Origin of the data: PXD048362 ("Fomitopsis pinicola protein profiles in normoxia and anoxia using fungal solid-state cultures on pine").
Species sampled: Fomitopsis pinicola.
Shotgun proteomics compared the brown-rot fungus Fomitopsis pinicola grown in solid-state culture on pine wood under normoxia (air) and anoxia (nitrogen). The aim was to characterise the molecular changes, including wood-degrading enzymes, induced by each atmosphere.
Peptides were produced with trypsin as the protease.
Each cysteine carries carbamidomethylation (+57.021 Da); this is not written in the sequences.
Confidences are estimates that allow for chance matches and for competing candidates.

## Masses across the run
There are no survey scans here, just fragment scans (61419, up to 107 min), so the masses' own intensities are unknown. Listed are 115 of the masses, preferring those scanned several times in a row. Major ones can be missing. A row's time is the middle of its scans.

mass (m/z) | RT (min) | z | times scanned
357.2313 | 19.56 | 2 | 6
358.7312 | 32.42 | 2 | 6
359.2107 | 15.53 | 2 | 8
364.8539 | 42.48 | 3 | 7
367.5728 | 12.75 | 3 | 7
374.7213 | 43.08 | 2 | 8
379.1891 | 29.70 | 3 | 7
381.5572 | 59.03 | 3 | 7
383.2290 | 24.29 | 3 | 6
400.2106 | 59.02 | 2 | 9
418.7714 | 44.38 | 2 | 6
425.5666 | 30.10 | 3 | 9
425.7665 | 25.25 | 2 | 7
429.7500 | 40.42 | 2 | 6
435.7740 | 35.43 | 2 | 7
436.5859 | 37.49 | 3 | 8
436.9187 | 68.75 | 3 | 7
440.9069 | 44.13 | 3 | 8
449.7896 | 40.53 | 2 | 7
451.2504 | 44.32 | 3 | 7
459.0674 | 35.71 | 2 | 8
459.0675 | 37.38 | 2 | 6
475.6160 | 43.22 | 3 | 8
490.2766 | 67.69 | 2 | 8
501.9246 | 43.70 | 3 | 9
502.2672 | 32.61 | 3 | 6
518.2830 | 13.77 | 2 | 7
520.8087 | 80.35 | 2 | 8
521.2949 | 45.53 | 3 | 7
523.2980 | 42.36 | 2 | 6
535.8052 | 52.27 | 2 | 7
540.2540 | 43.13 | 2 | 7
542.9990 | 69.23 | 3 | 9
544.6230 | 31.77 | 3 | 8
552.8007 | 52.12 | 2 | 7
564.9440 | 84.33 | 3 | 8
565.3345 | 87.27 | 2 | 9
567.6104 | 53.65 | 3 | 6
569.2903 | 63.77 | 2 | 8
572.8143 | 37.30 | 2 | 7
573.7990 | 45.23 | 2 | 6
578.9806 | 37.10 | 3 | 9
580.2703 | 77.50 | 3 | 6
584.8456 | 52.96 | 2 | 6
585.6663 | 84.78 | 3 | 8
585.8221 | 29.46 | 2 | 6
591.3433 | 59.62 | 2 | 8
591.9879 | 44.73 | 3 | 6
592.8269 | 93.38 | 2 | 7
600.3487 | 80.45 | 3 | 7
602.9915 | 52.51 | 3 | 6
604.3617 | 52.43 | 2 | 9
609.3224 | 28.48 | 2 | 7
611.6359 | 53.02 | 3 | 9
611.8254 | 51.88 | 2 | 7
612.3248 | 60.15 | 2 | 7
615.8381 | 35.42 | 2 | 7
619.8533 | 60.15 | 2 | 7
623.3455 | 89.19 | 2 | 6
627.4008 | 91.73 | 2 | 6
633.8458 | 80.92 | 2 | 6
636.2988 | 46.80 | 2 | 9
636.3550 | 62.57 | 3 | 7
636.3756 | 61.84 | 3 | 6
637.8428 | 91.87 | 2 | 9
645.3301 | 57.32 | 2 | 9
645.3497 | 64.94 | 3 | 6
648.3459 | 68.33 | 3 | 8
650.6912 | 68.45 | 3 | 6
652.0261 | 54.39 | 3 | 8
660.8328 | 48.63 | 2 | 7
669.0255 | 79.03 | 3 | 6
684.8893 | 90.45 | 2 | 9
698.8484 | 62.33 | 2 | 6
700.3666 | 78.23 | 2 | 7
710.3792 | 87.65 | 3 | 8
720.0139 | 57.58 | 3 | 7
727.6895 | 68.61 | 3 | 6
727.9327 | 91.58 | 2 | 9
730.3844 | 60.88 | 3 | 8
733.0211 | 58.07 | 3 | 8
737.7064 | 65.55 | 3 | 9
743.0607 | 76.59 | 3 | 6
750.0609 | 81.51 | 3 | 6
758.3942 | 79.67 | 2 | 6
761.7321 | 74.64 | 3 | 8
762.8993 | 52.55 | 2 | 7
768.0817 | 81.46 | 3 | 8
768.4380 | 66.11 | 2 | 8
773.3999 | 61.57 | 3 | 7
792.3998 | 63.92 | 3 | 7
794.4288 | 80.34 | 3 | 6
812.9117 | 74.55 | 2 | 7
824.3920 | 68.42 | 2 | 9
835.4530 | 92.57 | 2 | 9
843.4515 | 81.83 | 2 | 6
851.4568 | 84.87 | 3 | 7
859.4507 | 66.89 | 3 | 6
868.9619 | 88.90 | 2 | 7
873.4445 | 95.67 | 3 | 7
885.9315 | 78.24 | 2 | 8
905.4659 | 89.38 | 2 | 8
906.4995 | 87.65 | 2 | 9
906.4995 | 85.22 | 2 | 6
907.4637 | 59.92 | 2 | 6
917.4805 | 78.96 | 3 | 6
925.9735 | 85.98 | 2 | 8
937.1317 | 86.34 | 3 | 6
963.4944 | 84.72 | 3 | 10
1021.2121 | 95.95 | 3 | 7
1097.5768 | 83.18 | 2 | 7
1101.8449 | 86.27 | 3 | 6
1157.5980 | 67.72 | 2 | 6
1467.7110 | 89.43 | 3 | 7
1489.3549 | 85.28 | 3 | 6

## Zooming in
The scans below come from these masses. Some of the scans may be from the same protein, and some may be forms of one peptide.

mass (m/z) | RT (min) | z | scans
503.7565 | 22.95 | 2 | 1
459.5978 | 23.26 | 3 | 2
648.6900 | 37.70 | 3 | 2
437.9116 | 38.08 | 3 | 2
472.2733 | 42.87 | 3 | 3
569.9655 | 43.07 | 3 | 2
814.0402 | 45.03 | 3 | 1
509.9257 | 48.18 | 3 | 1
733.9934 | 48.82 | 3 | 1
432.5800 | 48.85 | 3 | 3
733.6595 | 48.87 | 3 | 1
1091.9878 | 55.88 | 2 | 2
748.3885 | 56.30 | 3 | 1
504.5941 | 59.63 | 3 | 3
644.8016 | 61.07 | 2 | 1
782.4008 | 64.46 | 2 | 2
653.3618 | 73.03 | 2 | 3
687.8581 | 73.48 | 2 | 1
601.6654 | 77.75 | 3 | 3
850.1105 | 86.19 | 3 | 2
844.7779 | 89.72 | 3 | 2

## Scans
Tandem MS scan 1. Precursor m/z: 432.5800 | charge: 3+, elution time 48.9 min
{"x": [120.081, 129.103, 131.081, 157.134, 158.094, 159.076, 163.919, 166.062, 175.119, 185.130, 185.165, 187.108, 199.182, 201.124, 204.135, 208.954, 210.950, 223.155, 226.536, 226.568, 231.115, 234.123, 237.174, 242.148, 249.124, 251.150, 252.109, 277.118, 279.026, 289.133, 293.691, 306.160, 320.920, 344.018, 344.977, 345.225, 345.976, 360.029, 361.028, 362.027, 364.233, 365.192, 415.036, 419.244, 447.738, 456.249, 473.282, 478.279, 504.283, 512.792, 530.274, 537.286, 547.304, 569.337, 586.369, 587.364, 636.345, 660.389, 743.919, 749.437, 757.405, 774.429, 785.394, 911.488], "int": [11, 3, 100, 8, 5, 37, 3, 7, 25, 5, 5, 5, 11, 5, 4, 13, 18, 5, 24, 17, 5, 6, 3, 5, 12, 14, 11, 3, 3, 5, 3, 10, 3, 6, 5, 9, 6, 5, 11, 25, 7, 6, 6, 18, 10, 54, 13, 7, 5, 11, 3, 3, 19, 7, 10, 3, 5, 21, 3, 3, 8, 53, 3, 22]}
Peptide matches:
- SALLHNIQIMR, probability 99%
Source protein: Transketolase-like pyrimidine-binding domain-containing protein (FOMPIDRAFT_1155393, S8G5V1, Fomitopsis schrenkii)
Fragment annotation:
131.081: a2
456.249: y7^2
774.429: y6
159.076: b2
175.119: y1
911.488: y7
660.389: y5
547.304: y4
419.244: y3
251.150: int LH
512.792: y8^2
252.109: int HN
306.160: y2
447.738: y7-NH3^2
757.405: y6-NH3
157.134: int AL-CO
478.279: int LLHN
364.233: int LLH
569.337: y9^2
365.192: int LHN
223.155: int LH-CO
636.345: b6
289.133: y2-NH3
242.148: int IQ
185.130: int AL
158.094: y1-NH3
749.437: b7
530.274: y4-NH3

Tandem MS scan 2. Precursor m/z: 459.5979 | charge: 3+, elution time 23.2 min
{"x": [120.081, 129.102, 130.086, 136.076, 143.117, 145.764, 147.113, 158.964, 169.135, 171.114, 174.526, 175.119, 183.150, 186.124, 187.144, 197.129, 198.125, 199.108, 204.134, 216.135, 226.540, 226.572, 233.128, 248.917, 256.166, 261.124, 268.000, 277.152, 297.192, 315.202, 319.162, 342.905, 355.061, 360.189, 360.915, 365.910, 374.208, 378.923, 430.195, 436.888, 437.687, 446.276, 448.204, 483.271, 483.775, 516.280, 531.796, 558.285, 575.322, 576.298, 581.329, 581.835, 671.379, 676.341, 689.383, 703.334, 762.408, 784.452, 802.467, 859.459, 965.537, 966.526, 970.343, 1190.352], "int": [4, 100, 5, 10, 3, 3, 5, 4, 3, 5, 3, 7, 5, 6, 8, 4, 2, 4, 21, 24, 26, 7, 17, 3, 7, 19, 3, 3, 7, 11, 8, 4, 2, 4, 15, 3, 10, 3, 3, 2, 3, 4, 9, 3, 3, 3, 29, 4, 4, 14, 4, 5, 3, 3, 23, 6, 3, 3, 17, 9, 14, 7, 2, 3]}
Peptide matches:
- SKVPYILKEDGK, probability 99%
Source protein: Transketolase-like pyrimidine-binding domain-containing protein (FOMPIDRAFT_1155393, S8G5V1, Fomitopsis schrenkii)
Fragment annotation:
129.102: y1-H2O
531.796: y9^2
216.135: b2
689.383: y6
204.134: y2
261.124: int PY
802.467: y7
233.128: int PY-CO
576.298: y5
965.537: y8
315.202: b3
136.076: imm. Y
374.208: int PYI
448.204: y4
319.162: y3
297.192: b3-H2O
186.124: y2-H2O
130.086: y1-NH3
147.113: y1
197.129: int VP
558.285: b5-NH3
199.108: b2-NH3
581.329: y10^2
575.322: b5
483.775: y8^2 13C
784.452: b7-NH3
483.271: y8^2
277.152: int YI
430.195: y4-H2O
169.135: int VP-CO
671.379: b6-NH3
198.125: b2-H2O

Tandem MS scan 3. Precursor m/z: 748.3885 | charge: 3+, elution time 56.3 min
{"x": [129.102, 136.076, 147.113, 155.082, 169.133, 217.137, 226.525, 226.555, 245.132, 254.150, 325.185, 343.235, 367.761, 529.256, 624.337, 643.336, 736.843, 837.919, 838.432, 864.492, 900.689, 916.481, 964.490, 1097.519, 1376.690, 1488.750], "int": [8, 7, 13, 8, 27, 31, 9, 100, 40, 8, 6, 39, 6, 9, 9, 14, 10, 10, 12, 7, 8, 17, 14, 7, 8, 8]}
Peptide matches:
- LMAPGVADIEGSTHGHDVIPVK, probability 90%
Source protein: Transketolase-like pyrimidine-binding domain-containing protein (FOMPIDRAFT_1155393, S8G5V1, Fomitopsis schrenkii)
Fragment annotation:
245.132: b2
343.235: y3
217.137: a2
643.336: y19^3
964.490: y19^2
147.113: y1
837.919: y16^2
254.150: int PGV
129.102: y1-H2O
864.492: y8
325.185: int APGV

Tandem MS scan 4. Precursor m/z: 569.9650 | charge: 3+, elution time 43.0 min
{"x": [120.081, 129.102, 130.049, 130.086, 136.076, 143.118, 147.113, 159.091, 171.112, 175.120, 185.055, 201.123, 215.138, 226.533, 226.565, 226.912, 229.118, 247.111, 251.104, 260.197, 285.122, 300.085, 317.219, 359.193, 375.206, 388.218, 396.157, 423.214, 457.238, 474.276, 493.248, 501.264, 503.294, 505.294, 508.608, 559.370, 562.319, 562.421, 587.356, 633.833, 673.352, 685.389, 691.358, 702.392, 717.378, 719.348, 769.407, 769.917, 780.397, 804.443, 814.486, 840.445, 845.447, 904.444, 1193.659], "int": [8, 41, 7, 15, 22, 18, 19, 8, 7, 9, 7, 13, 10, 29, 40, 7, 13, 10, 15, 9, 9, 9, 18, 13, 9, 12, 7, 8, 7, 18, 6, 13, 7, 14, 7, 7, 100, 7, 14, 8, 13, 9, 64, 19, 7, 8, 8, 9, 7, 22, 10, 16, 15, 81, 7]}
Peptide matches:
- KVM[+15.9949]VIDSDLEGSTGLK, probability 99%
Source protein: Transketolase-like pyrimidine-binding domain-containing protein (FOMPIDRAFT_1155393, S8G5V1, Fomitopsis schrenkii)
Fragment annotation:
562.319: y6
904.444: b8
691.358: y7
129.102: y1-H2O
804.443: y8
147.113: y1
702.392: b6
143.118: int GL-CO
474.276: b4
317.219: y3
840.445: b8-CH4SO
130.086: y1-NH3
587.356: b5
505.294: y5
359.193: int STGL
229.118: int ID
673.352: y7-H2O
201.123: y4-NH3^2
247.111: int VM[+15.9949]
375.206: b3
260.197: y2
171.112: int GL

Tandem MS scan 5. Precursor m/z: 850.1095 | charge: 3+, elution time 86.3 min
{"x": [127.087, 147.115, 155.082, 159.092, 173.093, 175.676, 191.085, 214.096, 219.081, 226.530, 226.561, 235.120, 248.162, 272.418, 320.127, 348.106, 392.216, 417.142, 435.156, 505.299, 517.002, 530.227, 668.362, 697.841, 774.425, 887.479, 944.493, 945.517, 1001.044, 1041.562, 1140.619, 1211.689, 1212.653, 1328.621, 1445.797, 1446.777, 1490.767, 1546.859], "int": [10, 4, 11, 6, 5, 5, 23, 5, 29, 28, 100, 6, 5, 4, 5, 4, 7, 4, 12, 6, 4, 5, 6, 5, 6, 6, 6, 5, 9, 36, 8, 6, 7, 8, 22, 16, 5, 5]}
Peptide matches:
- M[+15.9949]ATDILNNITPHAVPYLYIGSTK, probability 99%
Source protein: Transketolase-like pyrimidine-binding domain-containing protein (FOMPIDRAFT_1155393, S8G5V1, Fomitopsis schrenkii)
Fragment annotation:
1041.562: y9
219.081: b2
191.085: a2
1445.797: y13
435.156: b4
155.082: b2-CH4SO
1001.044: y18^2
1140.619: y10
392.216: y4
505.299: y5
1211.689: y11
944.493: y8
235.120: int PH
159.092: y3-H2O^2
668.362: y6
887.479: y16^2
173.093: int AT
530.227: b5-H2O
248.162: y2
320.127: b3
417.142: b4-H2O
147.115: y1

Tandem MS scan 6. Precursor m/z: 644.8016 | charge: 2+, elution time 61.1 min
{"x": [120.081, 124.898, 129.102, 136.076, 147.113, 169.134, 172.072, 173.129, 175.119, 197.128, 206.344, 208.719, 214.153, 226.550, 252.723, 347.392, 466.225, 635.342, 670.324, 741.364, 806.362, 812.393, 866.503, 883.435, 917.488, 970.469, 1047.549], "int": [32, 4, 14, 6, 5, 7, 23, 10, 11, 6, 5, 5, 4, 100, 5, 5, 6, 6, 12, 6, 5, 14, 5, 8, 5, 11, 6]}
Peptide matches:
- GNFSAAAGFGFDK, probability 99%
Source protein: Transketolase-like pyrimidine-binding domain-containing protein (FOMPIDRAFT_1155393, S8G5V1, Fomitopsis schrenkii)
Fragment annotation:
120.081: imm. F
172.072: b2
812.393: y8
129.102: y1-H2O
670.324: y6
970.469: y10
883.435: y9
466.225: y4
741.364: y7
147.113: y1
806.362: b9-NH3

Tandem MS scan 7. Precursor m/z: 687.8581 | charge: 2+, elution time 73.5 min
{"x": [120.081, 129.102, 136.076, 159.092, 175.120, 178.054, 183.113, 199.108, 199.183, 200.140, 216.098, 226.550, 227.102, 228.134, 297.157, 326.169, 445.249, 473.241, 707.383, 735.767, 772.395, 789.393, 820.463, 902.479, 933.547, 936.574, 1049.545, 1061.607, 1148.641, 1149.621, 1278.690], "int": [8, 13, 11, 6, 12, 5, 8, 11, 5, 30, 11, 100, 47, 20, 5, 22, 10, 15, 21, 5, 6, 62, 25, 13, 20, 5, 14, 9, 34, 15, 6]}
Peptide matches:
- PEVFIPSGIMER, probability 90%
Source protein: Transketolase-like pyrimidine-binding domain-containing protein (FOMPIDRAFT_1155393, S8G5V1, Fomitopsis schrenkii)
Fragment annotation:
789.393: y7
227.102: b2
326.169: b3
473.241: b4
1049.545: y9
902.479: y8
175.120: y1
199.108: a2
120.081: imm. F

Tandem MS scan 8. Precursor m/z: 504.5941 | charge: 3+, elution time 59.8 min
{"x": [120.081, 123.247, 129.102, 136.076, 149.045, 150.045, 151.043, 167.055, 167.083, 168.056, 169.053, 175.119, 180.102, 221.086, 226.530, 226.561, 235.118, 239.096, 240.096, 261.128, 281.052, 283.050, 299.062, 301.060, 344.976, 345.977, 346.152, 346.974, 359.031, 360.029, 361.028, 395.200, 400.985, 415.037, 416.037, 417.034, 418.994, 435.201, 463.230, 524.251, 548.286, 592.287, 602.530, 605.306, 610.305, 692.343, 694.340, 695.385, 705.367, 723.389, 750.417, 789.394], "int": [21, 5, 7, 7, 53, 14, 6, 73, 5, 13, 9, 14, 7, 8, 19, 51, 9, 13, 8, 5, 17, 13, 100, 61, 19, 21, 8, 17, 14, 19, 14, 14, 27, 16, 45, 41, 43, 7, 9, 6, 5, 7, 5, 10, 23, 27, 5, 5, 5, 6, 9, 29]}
Relative to scan 7, the neutral mass is about 137.06 Da heavier. Shared peaks include that scan's y1 and y7. Shifted by that mass: that scan's b3 to 463.230 (b4 here), b4 to 610.305 (b5 here).
Peptide matches:
- HPEVFIPSGIMER, probability 99%
Source protein: Transketolase-like pyrimidine-binding domain-containing protein (FOMPIDRAFT_1155393, S8G5V1, Fomitopsis schrenkii)
Fragment annotation:
789.394: y7
692.343: y6
610.305: b5
120.081: imm. F
395.200: y7^2
175.119: y1
605.306: y5
463.230: b4
235.118: b2
346.152: b3-H2O
435.201: y3
592.287: b5-H2O
723.389: b6
695.385: a6
705.367: b6-H2O
548.286: y4

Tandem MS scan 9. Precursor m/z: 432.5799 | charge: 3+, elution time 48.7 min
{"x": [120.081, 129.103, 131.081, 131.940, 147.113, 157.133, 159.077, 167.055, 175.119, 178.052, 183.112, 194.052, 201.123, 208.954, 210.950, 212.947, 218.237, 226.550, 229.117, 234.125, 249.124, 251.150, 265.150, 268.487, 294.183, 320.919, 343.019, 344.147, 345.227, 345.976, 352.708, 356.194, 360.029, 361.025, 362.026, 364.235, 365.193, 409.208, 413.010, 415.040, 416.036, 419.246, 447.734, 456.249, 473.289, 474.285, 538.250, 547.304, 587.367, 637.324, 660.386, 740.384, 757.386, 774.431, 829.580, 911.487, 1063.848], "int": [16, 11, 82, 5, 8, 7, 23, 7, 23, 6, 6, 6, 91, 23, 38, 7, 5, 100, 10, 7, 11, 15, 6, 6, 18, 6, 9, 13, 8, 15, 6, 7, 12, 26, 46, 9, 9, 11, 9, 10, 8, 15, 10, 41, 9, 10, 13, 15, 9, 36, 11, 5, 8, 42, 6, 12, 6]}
The same precursor as scan 1 and at about the same time. The peaks in common include scan 1's b2, y1, y3, y4, y5, y6, y7 and y7^2.
Peptide matches:
- SALLHNIQIMR, probability 99%
Source protein: Transketolase-like pyrimidine-binding domain-containing protein (FOMPIDRAFT_1155393, S8G5V1, Fomitopsis schrenkii)
Fragment annotation:
131.081: a2
774.431: y6
456.249: y7^2
159.077: b2
175.119: y1
419.246: y3
547.304: y4
911.487: y7
660.386: y5
447.734: y7-NH3^2
365.193: int LHN
364.235: int LLH
356.194: int NIQ

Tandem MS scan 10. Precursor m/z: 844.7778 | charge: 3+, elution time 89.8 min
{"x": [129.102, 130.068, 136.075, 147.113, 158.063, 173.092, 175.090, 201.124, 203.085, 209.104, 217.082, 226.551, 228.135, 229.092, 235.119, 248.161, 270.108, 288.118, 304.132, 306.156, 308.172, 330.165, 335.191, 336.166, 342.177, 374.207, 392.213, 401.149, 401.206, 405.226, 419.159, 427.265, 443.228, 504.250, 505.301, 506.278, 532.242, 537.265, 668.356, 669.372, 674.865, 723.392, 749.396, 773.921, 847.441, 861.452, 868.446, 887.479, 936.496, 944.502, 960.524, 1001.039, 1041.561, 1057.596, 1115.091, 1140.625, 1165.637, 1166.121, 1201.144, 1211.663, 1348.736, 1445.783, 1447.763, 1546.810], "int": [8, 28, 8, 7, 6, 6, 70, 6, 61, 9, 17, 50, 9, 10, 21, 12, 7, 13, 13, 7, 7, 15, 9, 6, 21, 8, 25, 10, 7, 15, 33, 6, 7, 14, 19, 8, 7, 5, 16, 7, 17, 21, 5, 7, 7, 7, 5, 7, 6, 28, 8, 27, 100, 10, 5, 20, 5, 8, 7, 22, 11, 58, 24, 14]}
Relative to scan 5, this peptide measures about 16.00 Da lighter. Recurring here: that scan's y6, y8, y9, y10, y11, y13, y16^2 and y18^2. Shifted by that mass: that scan's b2 to 203.085, b3 to 304.132, b4 to 419.159.
Peptide matches:
- MATDILNNITPHAVPYLYIGSTK, probability 99%
Source protein: Transketolase-like pyrimidine-binding domain-containing protein (FOMPIDRAFT_1155393, S8G5V1, Fomitopsis schrenkii)
Fragment annotation:
1041.561: y9
175.090: a2
203.085: b2
1445.783: y13
419.159: b4
944.502: y8
1001.039: y18^2
392.213: y4
1211.663: y11
235.119: int PH
342.177: int LNN
723.392: y13^2
1140.625: y10
505.301: y5
217.082: int TD
674.865: y12^2
668.356: y6
330.165: int TDI
405.226: int PHAV
504.250: a5
1546.810: y14
304.132: b3
288.118: int ATD
248.161: y2
1348.736: y12
229.092: int NN
401.149: b4-H2O
1057.596: y19^2
228.135: int LN
209.104: int HA
335.191: y3
136.075: imm. Y
129.102: y1-H2O
374.207: y4-H2O
308.172: int HAV
306.156: int PHA
532.242: b5
270.108: int ATD-H2O
1201.144: y22^2
773.921: y14^2
887.479: y16^2
147.113: y1
336.166: int TPH
173.092: int AT
1115.091: y20^2
1165.637: y21^2

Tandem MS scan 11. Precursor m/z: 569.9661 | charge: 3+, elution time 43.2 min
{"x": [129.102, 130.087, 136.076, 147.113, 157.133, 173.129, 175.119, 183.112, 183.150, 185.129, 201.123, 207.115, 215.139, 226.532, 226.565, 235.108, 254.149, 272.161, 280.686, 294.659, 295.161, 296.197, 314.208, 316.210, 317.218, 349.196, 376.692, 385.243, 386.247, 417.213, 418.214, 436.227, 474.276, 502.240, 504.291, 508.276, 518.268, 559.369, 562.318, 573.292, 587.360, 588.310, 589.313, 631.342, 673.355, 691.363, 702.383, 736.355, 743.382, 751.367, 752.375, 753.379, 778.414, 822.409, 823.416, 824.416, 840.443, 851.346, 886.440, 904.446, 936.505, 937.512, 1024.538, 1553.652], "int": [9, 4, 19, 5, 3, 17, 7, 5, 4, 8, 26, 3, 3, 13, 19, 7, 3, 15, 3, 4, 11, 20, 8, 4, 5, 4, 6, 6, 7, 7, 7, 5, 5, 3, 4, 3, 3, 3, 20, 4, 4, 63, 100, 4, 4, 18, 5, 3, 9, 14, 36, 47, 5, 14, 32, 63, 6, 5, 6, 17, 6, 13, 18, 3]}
Same precursor as scan 4 and at about the same time. Recurring here: that scan's b4, b5, b6, b8, y1, y3, y6 and y7.
Peptide matches:
- KVM[+15.9949]VIDSDLEGSTGLK, probability 90%
Source protein: Transketolase-like pyrimidine-binding domain-containing protein (FOMPIDRAFT_1155393, S8G5V1, Fomitopsis schrenkii)
Fragment annotation:
201.123: y4-NH3^2
562.318: y6
691.363: y7
904.446: b8
129.102: y1-H2O
840.443: b8-CH4SO
886.440: b8-H2O
147.113: y1
474.276: b4
317.218: y3
702.383: b6
673.355: y7-H2O
587.360: b5
130.087: y1-NH3
559.369: a5

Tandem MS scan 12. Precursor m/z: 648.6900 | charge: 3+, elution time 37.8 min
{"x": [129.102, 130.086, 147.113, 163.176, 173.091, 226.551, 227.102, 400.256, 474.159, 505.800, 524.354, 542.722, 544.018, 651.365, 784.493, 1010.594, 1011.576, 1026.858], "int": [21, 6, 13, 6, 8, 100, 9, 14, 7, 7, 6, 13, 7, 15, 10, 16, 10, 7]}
Peptide matches:
- EANSKLPGHPELGLTPGVK, probability 90%
Source protein: Transketolase-like pyrimidine-binding domain-containing protein (FOMPIDRAFT_1155393, S8G5V1, Fomitopsis schrenkii)
Fragment annotation:
129.102: y1-H2O
1010.594: y10
651.365: y13^2
400.256: y4
147.113: y1
784.493: y8
173.091: a2
505.800: y10^2
130.086: y1-NH3

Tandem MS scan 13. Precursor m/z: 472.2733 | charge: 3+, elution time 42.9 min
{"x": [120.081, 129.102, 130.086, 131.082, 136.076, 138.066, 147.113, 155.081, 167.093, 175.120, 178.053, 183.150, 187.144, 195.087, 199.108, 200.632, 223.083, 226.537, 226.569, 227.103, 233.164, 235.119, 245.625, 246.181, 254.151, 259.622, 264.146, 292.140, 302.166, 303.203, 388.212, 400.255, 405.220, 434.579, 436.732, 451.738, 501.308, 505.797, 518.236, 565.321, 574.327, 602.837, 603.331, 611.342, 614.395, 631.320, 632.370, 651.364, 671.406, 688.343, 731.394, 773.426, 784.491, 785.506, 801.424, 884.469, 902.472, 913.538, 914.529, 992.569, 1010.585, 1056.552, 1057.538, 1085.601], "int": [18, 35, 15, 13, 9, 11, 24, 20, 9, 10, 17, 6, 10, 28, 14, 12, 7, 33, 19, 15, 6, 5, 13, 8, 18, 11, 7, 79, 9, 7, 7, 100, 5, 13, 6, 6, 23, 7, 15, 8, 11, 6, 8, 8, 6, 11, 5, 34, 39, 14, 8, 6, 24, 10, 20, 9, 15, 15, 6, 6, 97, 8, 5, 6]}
Compared with scan 12, this peptide measures about 529.25 Da lighter. The peaks in common include that scan's y1, y4, y8, y10, y10^2 and y13^2.
Peptide matches:
- LPGHPELGLTPGVK, probability 99%
Source protein: Transketolase-like pyrimidine-binding domain-containing protein (FOMPIDRAFT_1155393, S8G5V1, Fomitopsis schrenkii)
Fragment annotation:
400.255: y4
1010.585: y10
292.140: int PGH
671.406: y7
129.102: y1-H2O
651.364: y13^2
195.087: int GH
147.113: y1
784.491: y8
501.308: y5
801.424: b8
155.081: int PG
254.151: int PGV
130.086: y1-NH3
518.236: int PGHPE
227.103: int PE
913.538: y9
199.108: int TP
434.579: y13^3
200.632: y4^2
574.327: y11^2
631.320: b6
167.093: int GH-CO
611.342: int PELGLT
565.321: y11-H2O^2
246.181: y2
505.797: y10^2
303.203: y3
602.837: y12^2
183.150: a2
773.426: a8
992.569: y10-H2O
405.220: b4
235.119: int HP

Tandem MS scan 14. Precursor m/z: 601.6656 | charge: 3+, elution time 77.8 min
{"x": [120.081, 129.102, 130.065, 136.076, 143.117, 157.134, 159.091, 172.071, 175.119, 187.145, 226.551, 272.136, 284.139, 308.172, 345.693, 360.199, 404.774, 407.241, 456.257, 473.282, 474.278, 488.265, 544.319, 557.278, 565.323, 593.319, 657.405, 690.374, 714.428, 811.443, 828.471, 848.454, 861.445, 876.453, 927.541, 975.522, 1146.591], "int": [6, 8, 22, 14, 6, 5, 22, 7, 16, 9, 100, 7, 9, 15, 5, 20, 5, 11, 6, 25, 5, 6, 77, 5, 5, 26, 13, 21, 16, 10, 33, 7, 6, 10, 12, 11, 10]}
Peptide matches:
- LGHVWPWVNGIALANR, probability 99%
Source protein: Transketolase-like pyrimidine-binding domain-containing protein (FOMPIDRAFT_1155393, S8G5V1, Fomitopsis schrenkii)
Fragment annotation:
544.319: y5
828.471: y8
593.319: b5
473.282: y4
159.091: imm. W
690.374: b6
360.199: y3
175.119: y1
714.428: y7
308.172: b3
657.405: y6
927.541: y9
407.241: b4
975.522: b8
876.453: b7
811.443: y8-NH3
1146.591: b10
284.139: int WP
172.071: int NG
272.136: y2-NH3
848.454: a7
143.117: a2
488.265: b8^2
456.257: y4-NH3
345.693: b6^2
565.323: a5

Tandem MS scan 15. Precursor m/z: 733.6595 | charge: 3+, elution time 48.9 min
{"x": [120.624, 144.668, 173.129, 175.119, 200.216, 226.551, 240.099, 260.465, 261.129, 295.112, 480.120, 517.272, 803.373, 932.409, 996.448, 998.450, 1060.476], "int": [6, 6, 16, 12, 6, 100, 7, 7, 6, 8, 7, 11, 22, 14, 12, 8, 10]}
Peptide matches:
- TVFM[+15.9949]LGSDGSQQEGNDAEAAR, probability 90%
Source protein: Transketolase-like pyrimidine-binding domain-containing protein (FOMPIDRAFT_1155393, S8G5V1, Fomitopsis schrenkii)
Fragment annotation:
803.373: y8
173.129: a2
932.409: y9
175.119: y1
517.272: y5
1060.476: y10

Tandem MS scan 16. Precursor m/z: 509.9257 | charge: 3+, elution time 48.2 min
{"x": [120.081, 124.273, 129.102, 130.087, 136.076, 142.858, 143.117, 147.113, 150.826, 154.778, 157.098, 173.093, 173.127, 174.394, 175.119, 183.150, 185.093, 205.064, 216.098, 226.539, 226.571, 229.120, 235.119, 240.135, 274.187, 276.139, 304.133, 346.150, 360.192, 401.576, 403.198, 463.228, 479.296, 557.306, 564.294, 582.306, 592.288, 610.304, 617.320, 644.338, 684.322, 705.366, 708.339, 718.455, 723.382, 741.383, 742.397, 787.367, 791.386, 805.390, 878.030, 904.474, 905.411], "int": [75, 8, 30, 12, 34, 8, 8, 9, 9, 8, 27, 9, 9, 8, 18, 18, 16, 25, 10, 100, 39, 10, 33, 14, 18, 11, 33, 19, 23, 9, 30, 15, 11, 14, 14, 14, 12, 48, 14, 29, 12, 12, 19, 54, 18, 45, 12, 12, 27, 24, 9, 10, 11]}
Relative to scan 8, the neutral mass is about 15.99 Da heavier. Recurring here: scan 8's b2, b4, b5, b6 and y1. Shifted by that mass, divided by the ion's charge: that scan's y6 to 708.339, y7 to 805.390, y7^2 to 403.198.
Peptide matches:
- HPEVFIPSGIM[+15.9949]ER, probability 99%
Source protein: Transketolase-like pyrimidine-binding domain-containing protein (FOMPIDRAFT_1155393, S8G5V1, Fomitopsis schrenkii)
Fragment annotation:
120.081: imm. F
610.304: b5
235.119: b2
403.198: y7^2
644.338: y6-CH4SO
805.390: y7
346.150: b3-H2O
708.339: y6
175.119: y1
723.382: b6
463.228: b4
557.306: y5-CH4SO
582.306: a5
592.288: b5-H2O
787.367: y7-H2O
705.366: b6-H2O

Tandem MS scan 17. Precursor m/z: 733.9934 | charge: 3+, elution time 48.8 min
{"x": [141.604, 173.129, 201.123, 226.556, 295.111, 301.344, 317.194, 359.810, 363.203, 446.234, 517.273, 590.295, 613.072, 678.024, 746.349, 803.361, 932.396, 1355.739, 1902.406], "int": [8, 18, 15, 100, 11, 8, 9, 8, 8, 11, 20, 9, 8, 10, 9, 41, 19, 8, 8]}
Peptide matches:
- TVFM[+15.9949]LGSDGSQQEGNDAEAAR with an M+1 precursor, probability 90%
Source protein: Transketolase-like pyrimidine-binding domain-containing protein (FOMPIDRAFT_1155393, S8G5V1, Fomitopsis schrenkii)
Fragment annotation:
803.361: y8
517.273: y5
932.396: y9
173.129: a2
201.123: b2
446.234: y4
295.111: int FM[+15.9949]
317.194: y3
746.349: y7
590.295: b5-H2O

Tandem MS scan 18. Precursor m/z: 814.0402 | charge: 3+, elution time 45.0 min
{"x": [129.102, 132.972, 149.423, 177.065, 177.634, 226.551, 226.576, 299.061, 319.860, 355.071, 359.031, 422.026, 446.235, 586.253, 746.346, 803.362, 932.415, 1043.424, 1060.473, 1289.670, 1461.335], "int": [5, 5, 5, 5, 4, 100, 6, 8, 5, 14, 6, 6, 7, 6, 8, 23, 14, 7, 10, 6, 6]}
Against scan 15, the neutral mass is about 241.14 Da heavier. The peaks in common include scan 15's y8, y9 and y10.
Peptide matches:
- EKTVFMLGSDGSQQEGNDAEAAR, probability 60%
Source protein: Transketolase-like pyrimidine-binding domain-containing protein (FOMPIDRAFT_1155393, S8G5V1, Fomitopsis schrenkii), if the peptide is right
Fragment annotation:
803.362: y8
932.415: y9
1060.473: y10
746.346: y7
446.235: y4
1043.424: y10-NH3
586.253: y11-NH3^2

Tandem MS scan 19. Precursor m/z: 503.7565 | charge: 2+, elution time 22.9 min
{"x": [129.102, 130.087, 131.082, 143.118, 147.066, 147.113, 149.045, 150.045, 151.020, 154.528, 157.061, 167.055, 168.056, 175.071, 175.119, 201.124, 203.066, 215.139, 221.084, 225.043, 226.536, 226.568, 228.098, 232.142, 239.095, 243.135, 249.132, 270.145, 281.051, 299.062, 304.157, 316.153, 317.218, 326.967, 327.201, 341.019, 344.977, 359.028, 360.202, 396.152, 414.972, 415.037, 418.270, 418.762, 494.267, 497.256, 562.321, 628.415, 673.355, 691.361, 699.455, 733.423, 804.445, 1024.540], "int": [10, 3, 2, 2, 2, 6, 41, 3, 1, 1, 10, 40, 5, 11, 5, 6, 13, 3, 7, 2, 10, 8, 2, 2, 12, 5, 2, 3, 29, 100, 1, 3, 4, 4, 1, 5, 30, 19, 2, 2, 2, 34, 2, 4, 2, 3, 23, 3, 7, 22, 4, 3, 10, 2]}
Relative to scan 4, this peptide measures about 701.37 Da lighter. Recurring here: that scan's y1, y3, y6, y7 and y8. Shifted by that mass: that scan's b8 to 203.066 (b2 here).
Peptide matches:
- SDLEGSTGLK, probability 99%
Source protein: Transketolase-like pyrimidine-binding domain-containing protein (FOMPIDRAFT_1155393, S8G5V1, Fomitopsis schrenkii)
Fragment annotation:
562.321: y6
691.361: y7
203.066: b2
175.071: a2
804.445: y8
129.102: y1-H2O
673.355: y7-H2O
147.113: y1
317.218: y3
130.087: y1-NH3
316.153: b3
418.270: y4

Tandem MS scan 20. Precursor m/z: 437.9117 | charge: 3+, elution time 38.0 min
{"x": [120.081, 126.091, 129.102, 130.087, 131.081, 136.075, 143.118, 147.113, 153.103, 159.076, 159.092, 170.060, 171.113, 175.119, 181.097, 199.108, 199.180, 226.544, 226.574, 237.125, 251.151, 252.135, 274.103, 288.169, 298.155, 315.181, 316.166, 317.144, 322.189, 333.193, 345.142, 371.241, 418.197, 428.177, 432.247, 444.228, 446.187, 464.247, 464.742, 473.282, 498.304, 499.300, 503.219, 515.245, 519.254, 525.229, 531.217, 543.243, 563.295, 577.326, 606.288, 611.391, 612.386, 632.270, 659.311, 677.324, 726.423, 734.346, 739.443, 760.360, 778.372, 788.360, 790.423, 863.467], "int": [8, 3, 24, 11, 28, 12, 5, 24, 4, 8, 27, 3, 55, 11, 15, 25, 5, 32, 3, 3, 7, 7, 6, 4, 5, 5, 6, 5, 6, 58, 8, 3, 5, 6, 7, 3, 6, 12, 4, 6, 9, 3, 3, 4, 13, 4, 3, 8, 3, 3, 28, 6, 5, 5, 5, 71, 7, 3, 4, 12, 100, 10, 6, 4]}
Compared with scan 1, this peptide measures about 16.00 Da heavier. Shared peaks include that scan's b2 and y1. Moved by the same mass, divided by the ion's charge: scan 1's y4 to 563.295, y6 to 790.423, y7^2 to 464.247, y9^2 to 577.326.
Peptide matches:
- SALLHNIQIM[+15.9949]R, probability 90%
Source protein: Transketolase-like pyrimidine-binding domain-containing protein (FOMPIDRAFT_1155393, S8G5V1, Fomitopsis schrenkii)
Fragment annotation:
131.081: a2
464.247: y7^2
175.119: y1
159.076: b2
726.423: y6-CH4SO
432.247: y7-CH4SO^2
790.423: y6
612.386: y5-CH4SO
371.241: y3-CH4SO
563.295: y4
577.326: y9^2
499.300: y4-CH4SO
Apparently also in the isolation window: IREVIQVQGIR (3+, m/z 437.60): y4 473.282, b4 498.304, b5 611.391, b6 739.443

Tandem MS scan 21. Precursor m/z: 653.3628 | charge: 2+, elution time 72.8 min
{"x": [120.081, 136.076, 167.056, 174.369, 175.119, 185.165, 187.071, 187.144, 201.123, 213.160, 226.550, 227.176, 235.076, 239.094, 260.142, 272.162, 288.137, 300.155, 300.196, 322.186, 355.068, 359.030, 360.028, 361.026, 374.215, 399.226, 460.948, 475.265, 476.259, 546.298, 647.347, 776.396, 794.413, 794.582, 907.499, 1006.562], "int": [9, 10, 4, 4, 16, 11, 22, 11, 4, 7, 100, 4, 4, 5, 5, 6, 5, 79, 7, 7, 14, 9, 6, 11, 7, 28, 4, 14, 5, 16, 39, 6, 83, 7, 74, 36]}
Peptide matches:
- DAIVLFTATGAAR, probability 99%
Source protein: Transketolase-like pyrimidine-binding domain-containing protein (FOMPIDRAFT_1155393, S8G5V1, Fomitopsis schrenkii)
Fragment annotation:
794.413: y8
300.155: b3
907.499: y9
647.347: y7
1006.562: y10
399.226: b4
187.071: b2
175.119: y1
546.298: y6
475.265: y5
185.165: int IV-CO
120.081: imm. F
374.215: y4
213.160: int IV
272.162: a3
776.396: y8-H2O

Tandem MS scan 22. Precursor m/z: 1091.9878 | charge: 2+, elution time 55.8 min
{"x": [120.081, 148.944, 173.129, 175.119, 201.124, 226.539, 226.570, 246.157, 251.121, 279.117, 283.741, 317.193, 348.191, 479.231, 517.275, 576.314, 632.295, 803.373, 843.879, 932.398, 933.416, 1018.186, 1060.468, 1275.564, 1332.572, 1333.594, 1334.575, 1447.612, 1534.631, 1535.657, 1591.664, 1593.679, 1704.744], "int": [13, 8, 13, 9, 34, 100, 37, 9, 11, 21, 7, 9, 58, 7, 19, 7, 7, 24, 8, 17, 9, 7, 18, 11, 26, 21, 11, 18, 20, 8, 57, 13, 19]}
Against scan 15, the neutral mass is about 16.00 Da lighter. The peaks in common include that scan's y1, y5, y8, y9 and y10.
Peptide matches:
- TVFMLGSDGSQQEGNDAEAAR, probability 99%
Source protein: Transketolase-like pyrimidine-binding domain-containing protein (FOMPIDRAFT_1155393, S8G5V1, Fomitopsis schrenkii)
Fragment annotation:
348.191: b3
1591.664: y16
201.124: b2
1332.572: y13
803.373: y8
279.117: int FM
1534.631: y15
1704.744: y17
517.275: y5
1060.468: y10
1447.612: y14
932.398: y9
173.129: a2
120.081: imm. F
1275.564: y12
251.121: int FM-CO
246.157: y2
175.119: y1
317.193: y3
843.879: y17-H2O^2
632.295: y6
479.231: b4

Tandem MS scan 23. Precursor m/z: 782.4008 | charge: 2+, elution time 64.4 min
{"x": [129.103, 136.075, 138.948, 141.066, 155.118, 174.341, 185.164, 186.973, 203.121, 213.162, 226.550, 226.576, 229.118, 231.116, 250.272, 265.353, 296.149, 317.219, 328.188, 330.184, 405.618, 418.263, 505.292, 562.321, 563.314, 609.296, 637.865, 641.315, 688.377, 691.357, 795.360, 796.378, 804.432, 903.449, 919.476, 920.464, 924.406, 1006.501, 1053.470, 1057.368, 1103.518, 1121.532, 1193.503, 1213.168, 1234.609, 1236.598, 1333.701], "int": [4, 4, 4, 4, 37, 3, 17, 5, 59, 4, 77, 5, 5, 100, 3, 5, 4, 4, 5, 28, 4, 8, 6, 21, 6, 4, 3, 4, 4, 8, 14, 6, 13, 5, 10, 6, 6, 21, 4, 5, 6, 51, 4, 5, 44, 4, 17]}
Relative to scan 19, the neutral mass is about 557.29 Da heavier. Recurring here: that scan's y3, y4, y6, y7 and y8.
Peptide matches:
- VMVIDSDLEGSTGLK, probability 99%
Source protein: Transketolase-like pyrimidine-binding domain-containing protein (FOMPIDRAFT_1155393, S8G5V1, Fomitopsis schrenkii)
Fragment annotation:
231.116: b2
203.121: a2
1121.532: y11
1234.609: y12
330.184: b3
562.321: y6
1006.501: y10
1333.701: y13
804.432: y8
919.476: y9
418.263: y4
691.357: y7
1103.518: y11-H2O
505.292: y5
328.188: int VID
229.118: int ID
129.103: y1-H2O
317.219: y3
609.296: y12-NH3^2

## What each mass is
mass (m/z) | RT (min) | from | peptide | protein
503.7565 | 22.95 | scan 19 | SDLEGSTGLK | Transketolase-like pyrimidine-binding domain-containing protein (S8G5V1)
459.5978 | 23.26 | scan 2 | SKVPYILKEDGK | Transketolase-like pyrimidine-binding domain-containing protein (S8G5V1)
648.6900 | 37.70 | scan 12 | EANSKLPGHPELGLTPGVK | Transketolase-like pyrimidine-binding domain-containing protein (S8G5V1)
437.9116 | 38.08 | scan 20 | SALLHNIQIM[+15.9949]R | Transketolase-like pyrimidine-binding domain-containing protein (S8G5V1)
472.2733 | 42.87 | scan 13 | LPGHPELGLTPGVK | Transketolase-like pyrimidine-binding domain-containing protein (S8G5V1)
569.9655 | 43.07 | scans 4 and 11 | KVM[+15.9949]VIDSDLEGSTGLK | Transketolase-like pyrimidine-binding domain-containing protein (S8G5V1)
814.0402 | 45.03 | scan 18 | EKTVFMLGSDGSQQEGNDAEAAR (uncertain) | Transketolase-like pyrimidine-binding domain-containing protein (S8G5V1), if the peptide is right
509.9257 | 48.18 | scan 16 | HPEVFIPSGIM[+15.9949]ER | Transketolase-like pyrimidine-binding domain-containing protein (S8G5V1)
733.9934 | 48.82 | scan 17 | TVFM[+15.9949]LGSDGSQQEGNDAEAAR with an M+1 precursor | Transketolase-like pyrimidine-binding domain-containing protein (S8G5V1)
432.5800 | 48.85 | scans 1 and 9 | SALLHNIQIMR | Transketolase-like pyrimidine-binding domain-containing protein (S8G5V1)
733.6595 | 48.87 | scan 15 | TVFM[+15.9949]LGSDGSQQEGNDAEAAR | Transketolase-like pyrimidine-binding domain-containing protein (S8G5V1)
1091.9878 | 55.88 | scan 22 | TVFMLGSDGSQQEGNDAEAAR | Transketolase-like pyrimidine-binding domain-containing protein (S8G5V1)
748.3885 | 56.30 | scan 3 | LMAPGVADIEGSTHGHDVIPVK | Transketolase-like pyrimidine-binding domain-containing protein (S8G5V1)
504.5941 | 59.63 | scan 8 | HPEVFIPSGIMER | Transketolase-like pyrimidine-binding domain-containing protein (S8G5V1)
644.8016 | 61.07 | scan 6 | GNFSAAAGFGFDK | Transketolase-like pyrimidine-binding domain-containing protein (S8G5V1)
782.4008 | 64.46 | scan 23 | VMVIDSDLEGSTGLK | Transketolase-like pyrimidine-binding domain-containing protein (S8G5V1)
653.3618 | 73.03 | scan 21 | DAIVLFTATGAAR | Transketolase-like pyrimidine-binding domain-containing protein (S8G5V1)
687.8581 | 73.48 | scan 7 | PEVFIPSGIMER | Transketolase-like pyrimidine-binding domain-containing protein (S8G5V1)
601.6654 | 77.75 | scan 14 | LGHVWPWVNGIALANR | Transketolase-like pyrimidine-binding domain-containing protein (S8G5V1)
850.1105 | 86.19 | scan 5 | M[+15.9949]ATDILNNITPHAVPYLYIGSTK | Transketolase-like pyrimidine-binding domain-containing protein (S8G5V1)
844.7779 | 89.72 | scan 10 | MATDILNNITPHAVPYLYIGSTK | Transketolase-like pyrimidine-binding domain-containing protein (S8G5V1)

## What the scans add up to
- Scans 1, 2, 3, 4, 5, 6, 7, 8, 9, 10, 11, 12, 13, 14, 15, 16, 17, 19, 20, 21, 22 and 23: 15 peptides of Transketolase-like pyrimidine-binding domain-containing protein (FOMPIDRAFT_1155393, S8G5V1, Fomitopsis schrenkii). These scans cover residues 33-56, 121-139, 145-160, 163-183, 259-280, 295-317, 345-360, 366-391 and 488-499 of its 639 residues. Scan 18 may belong here too.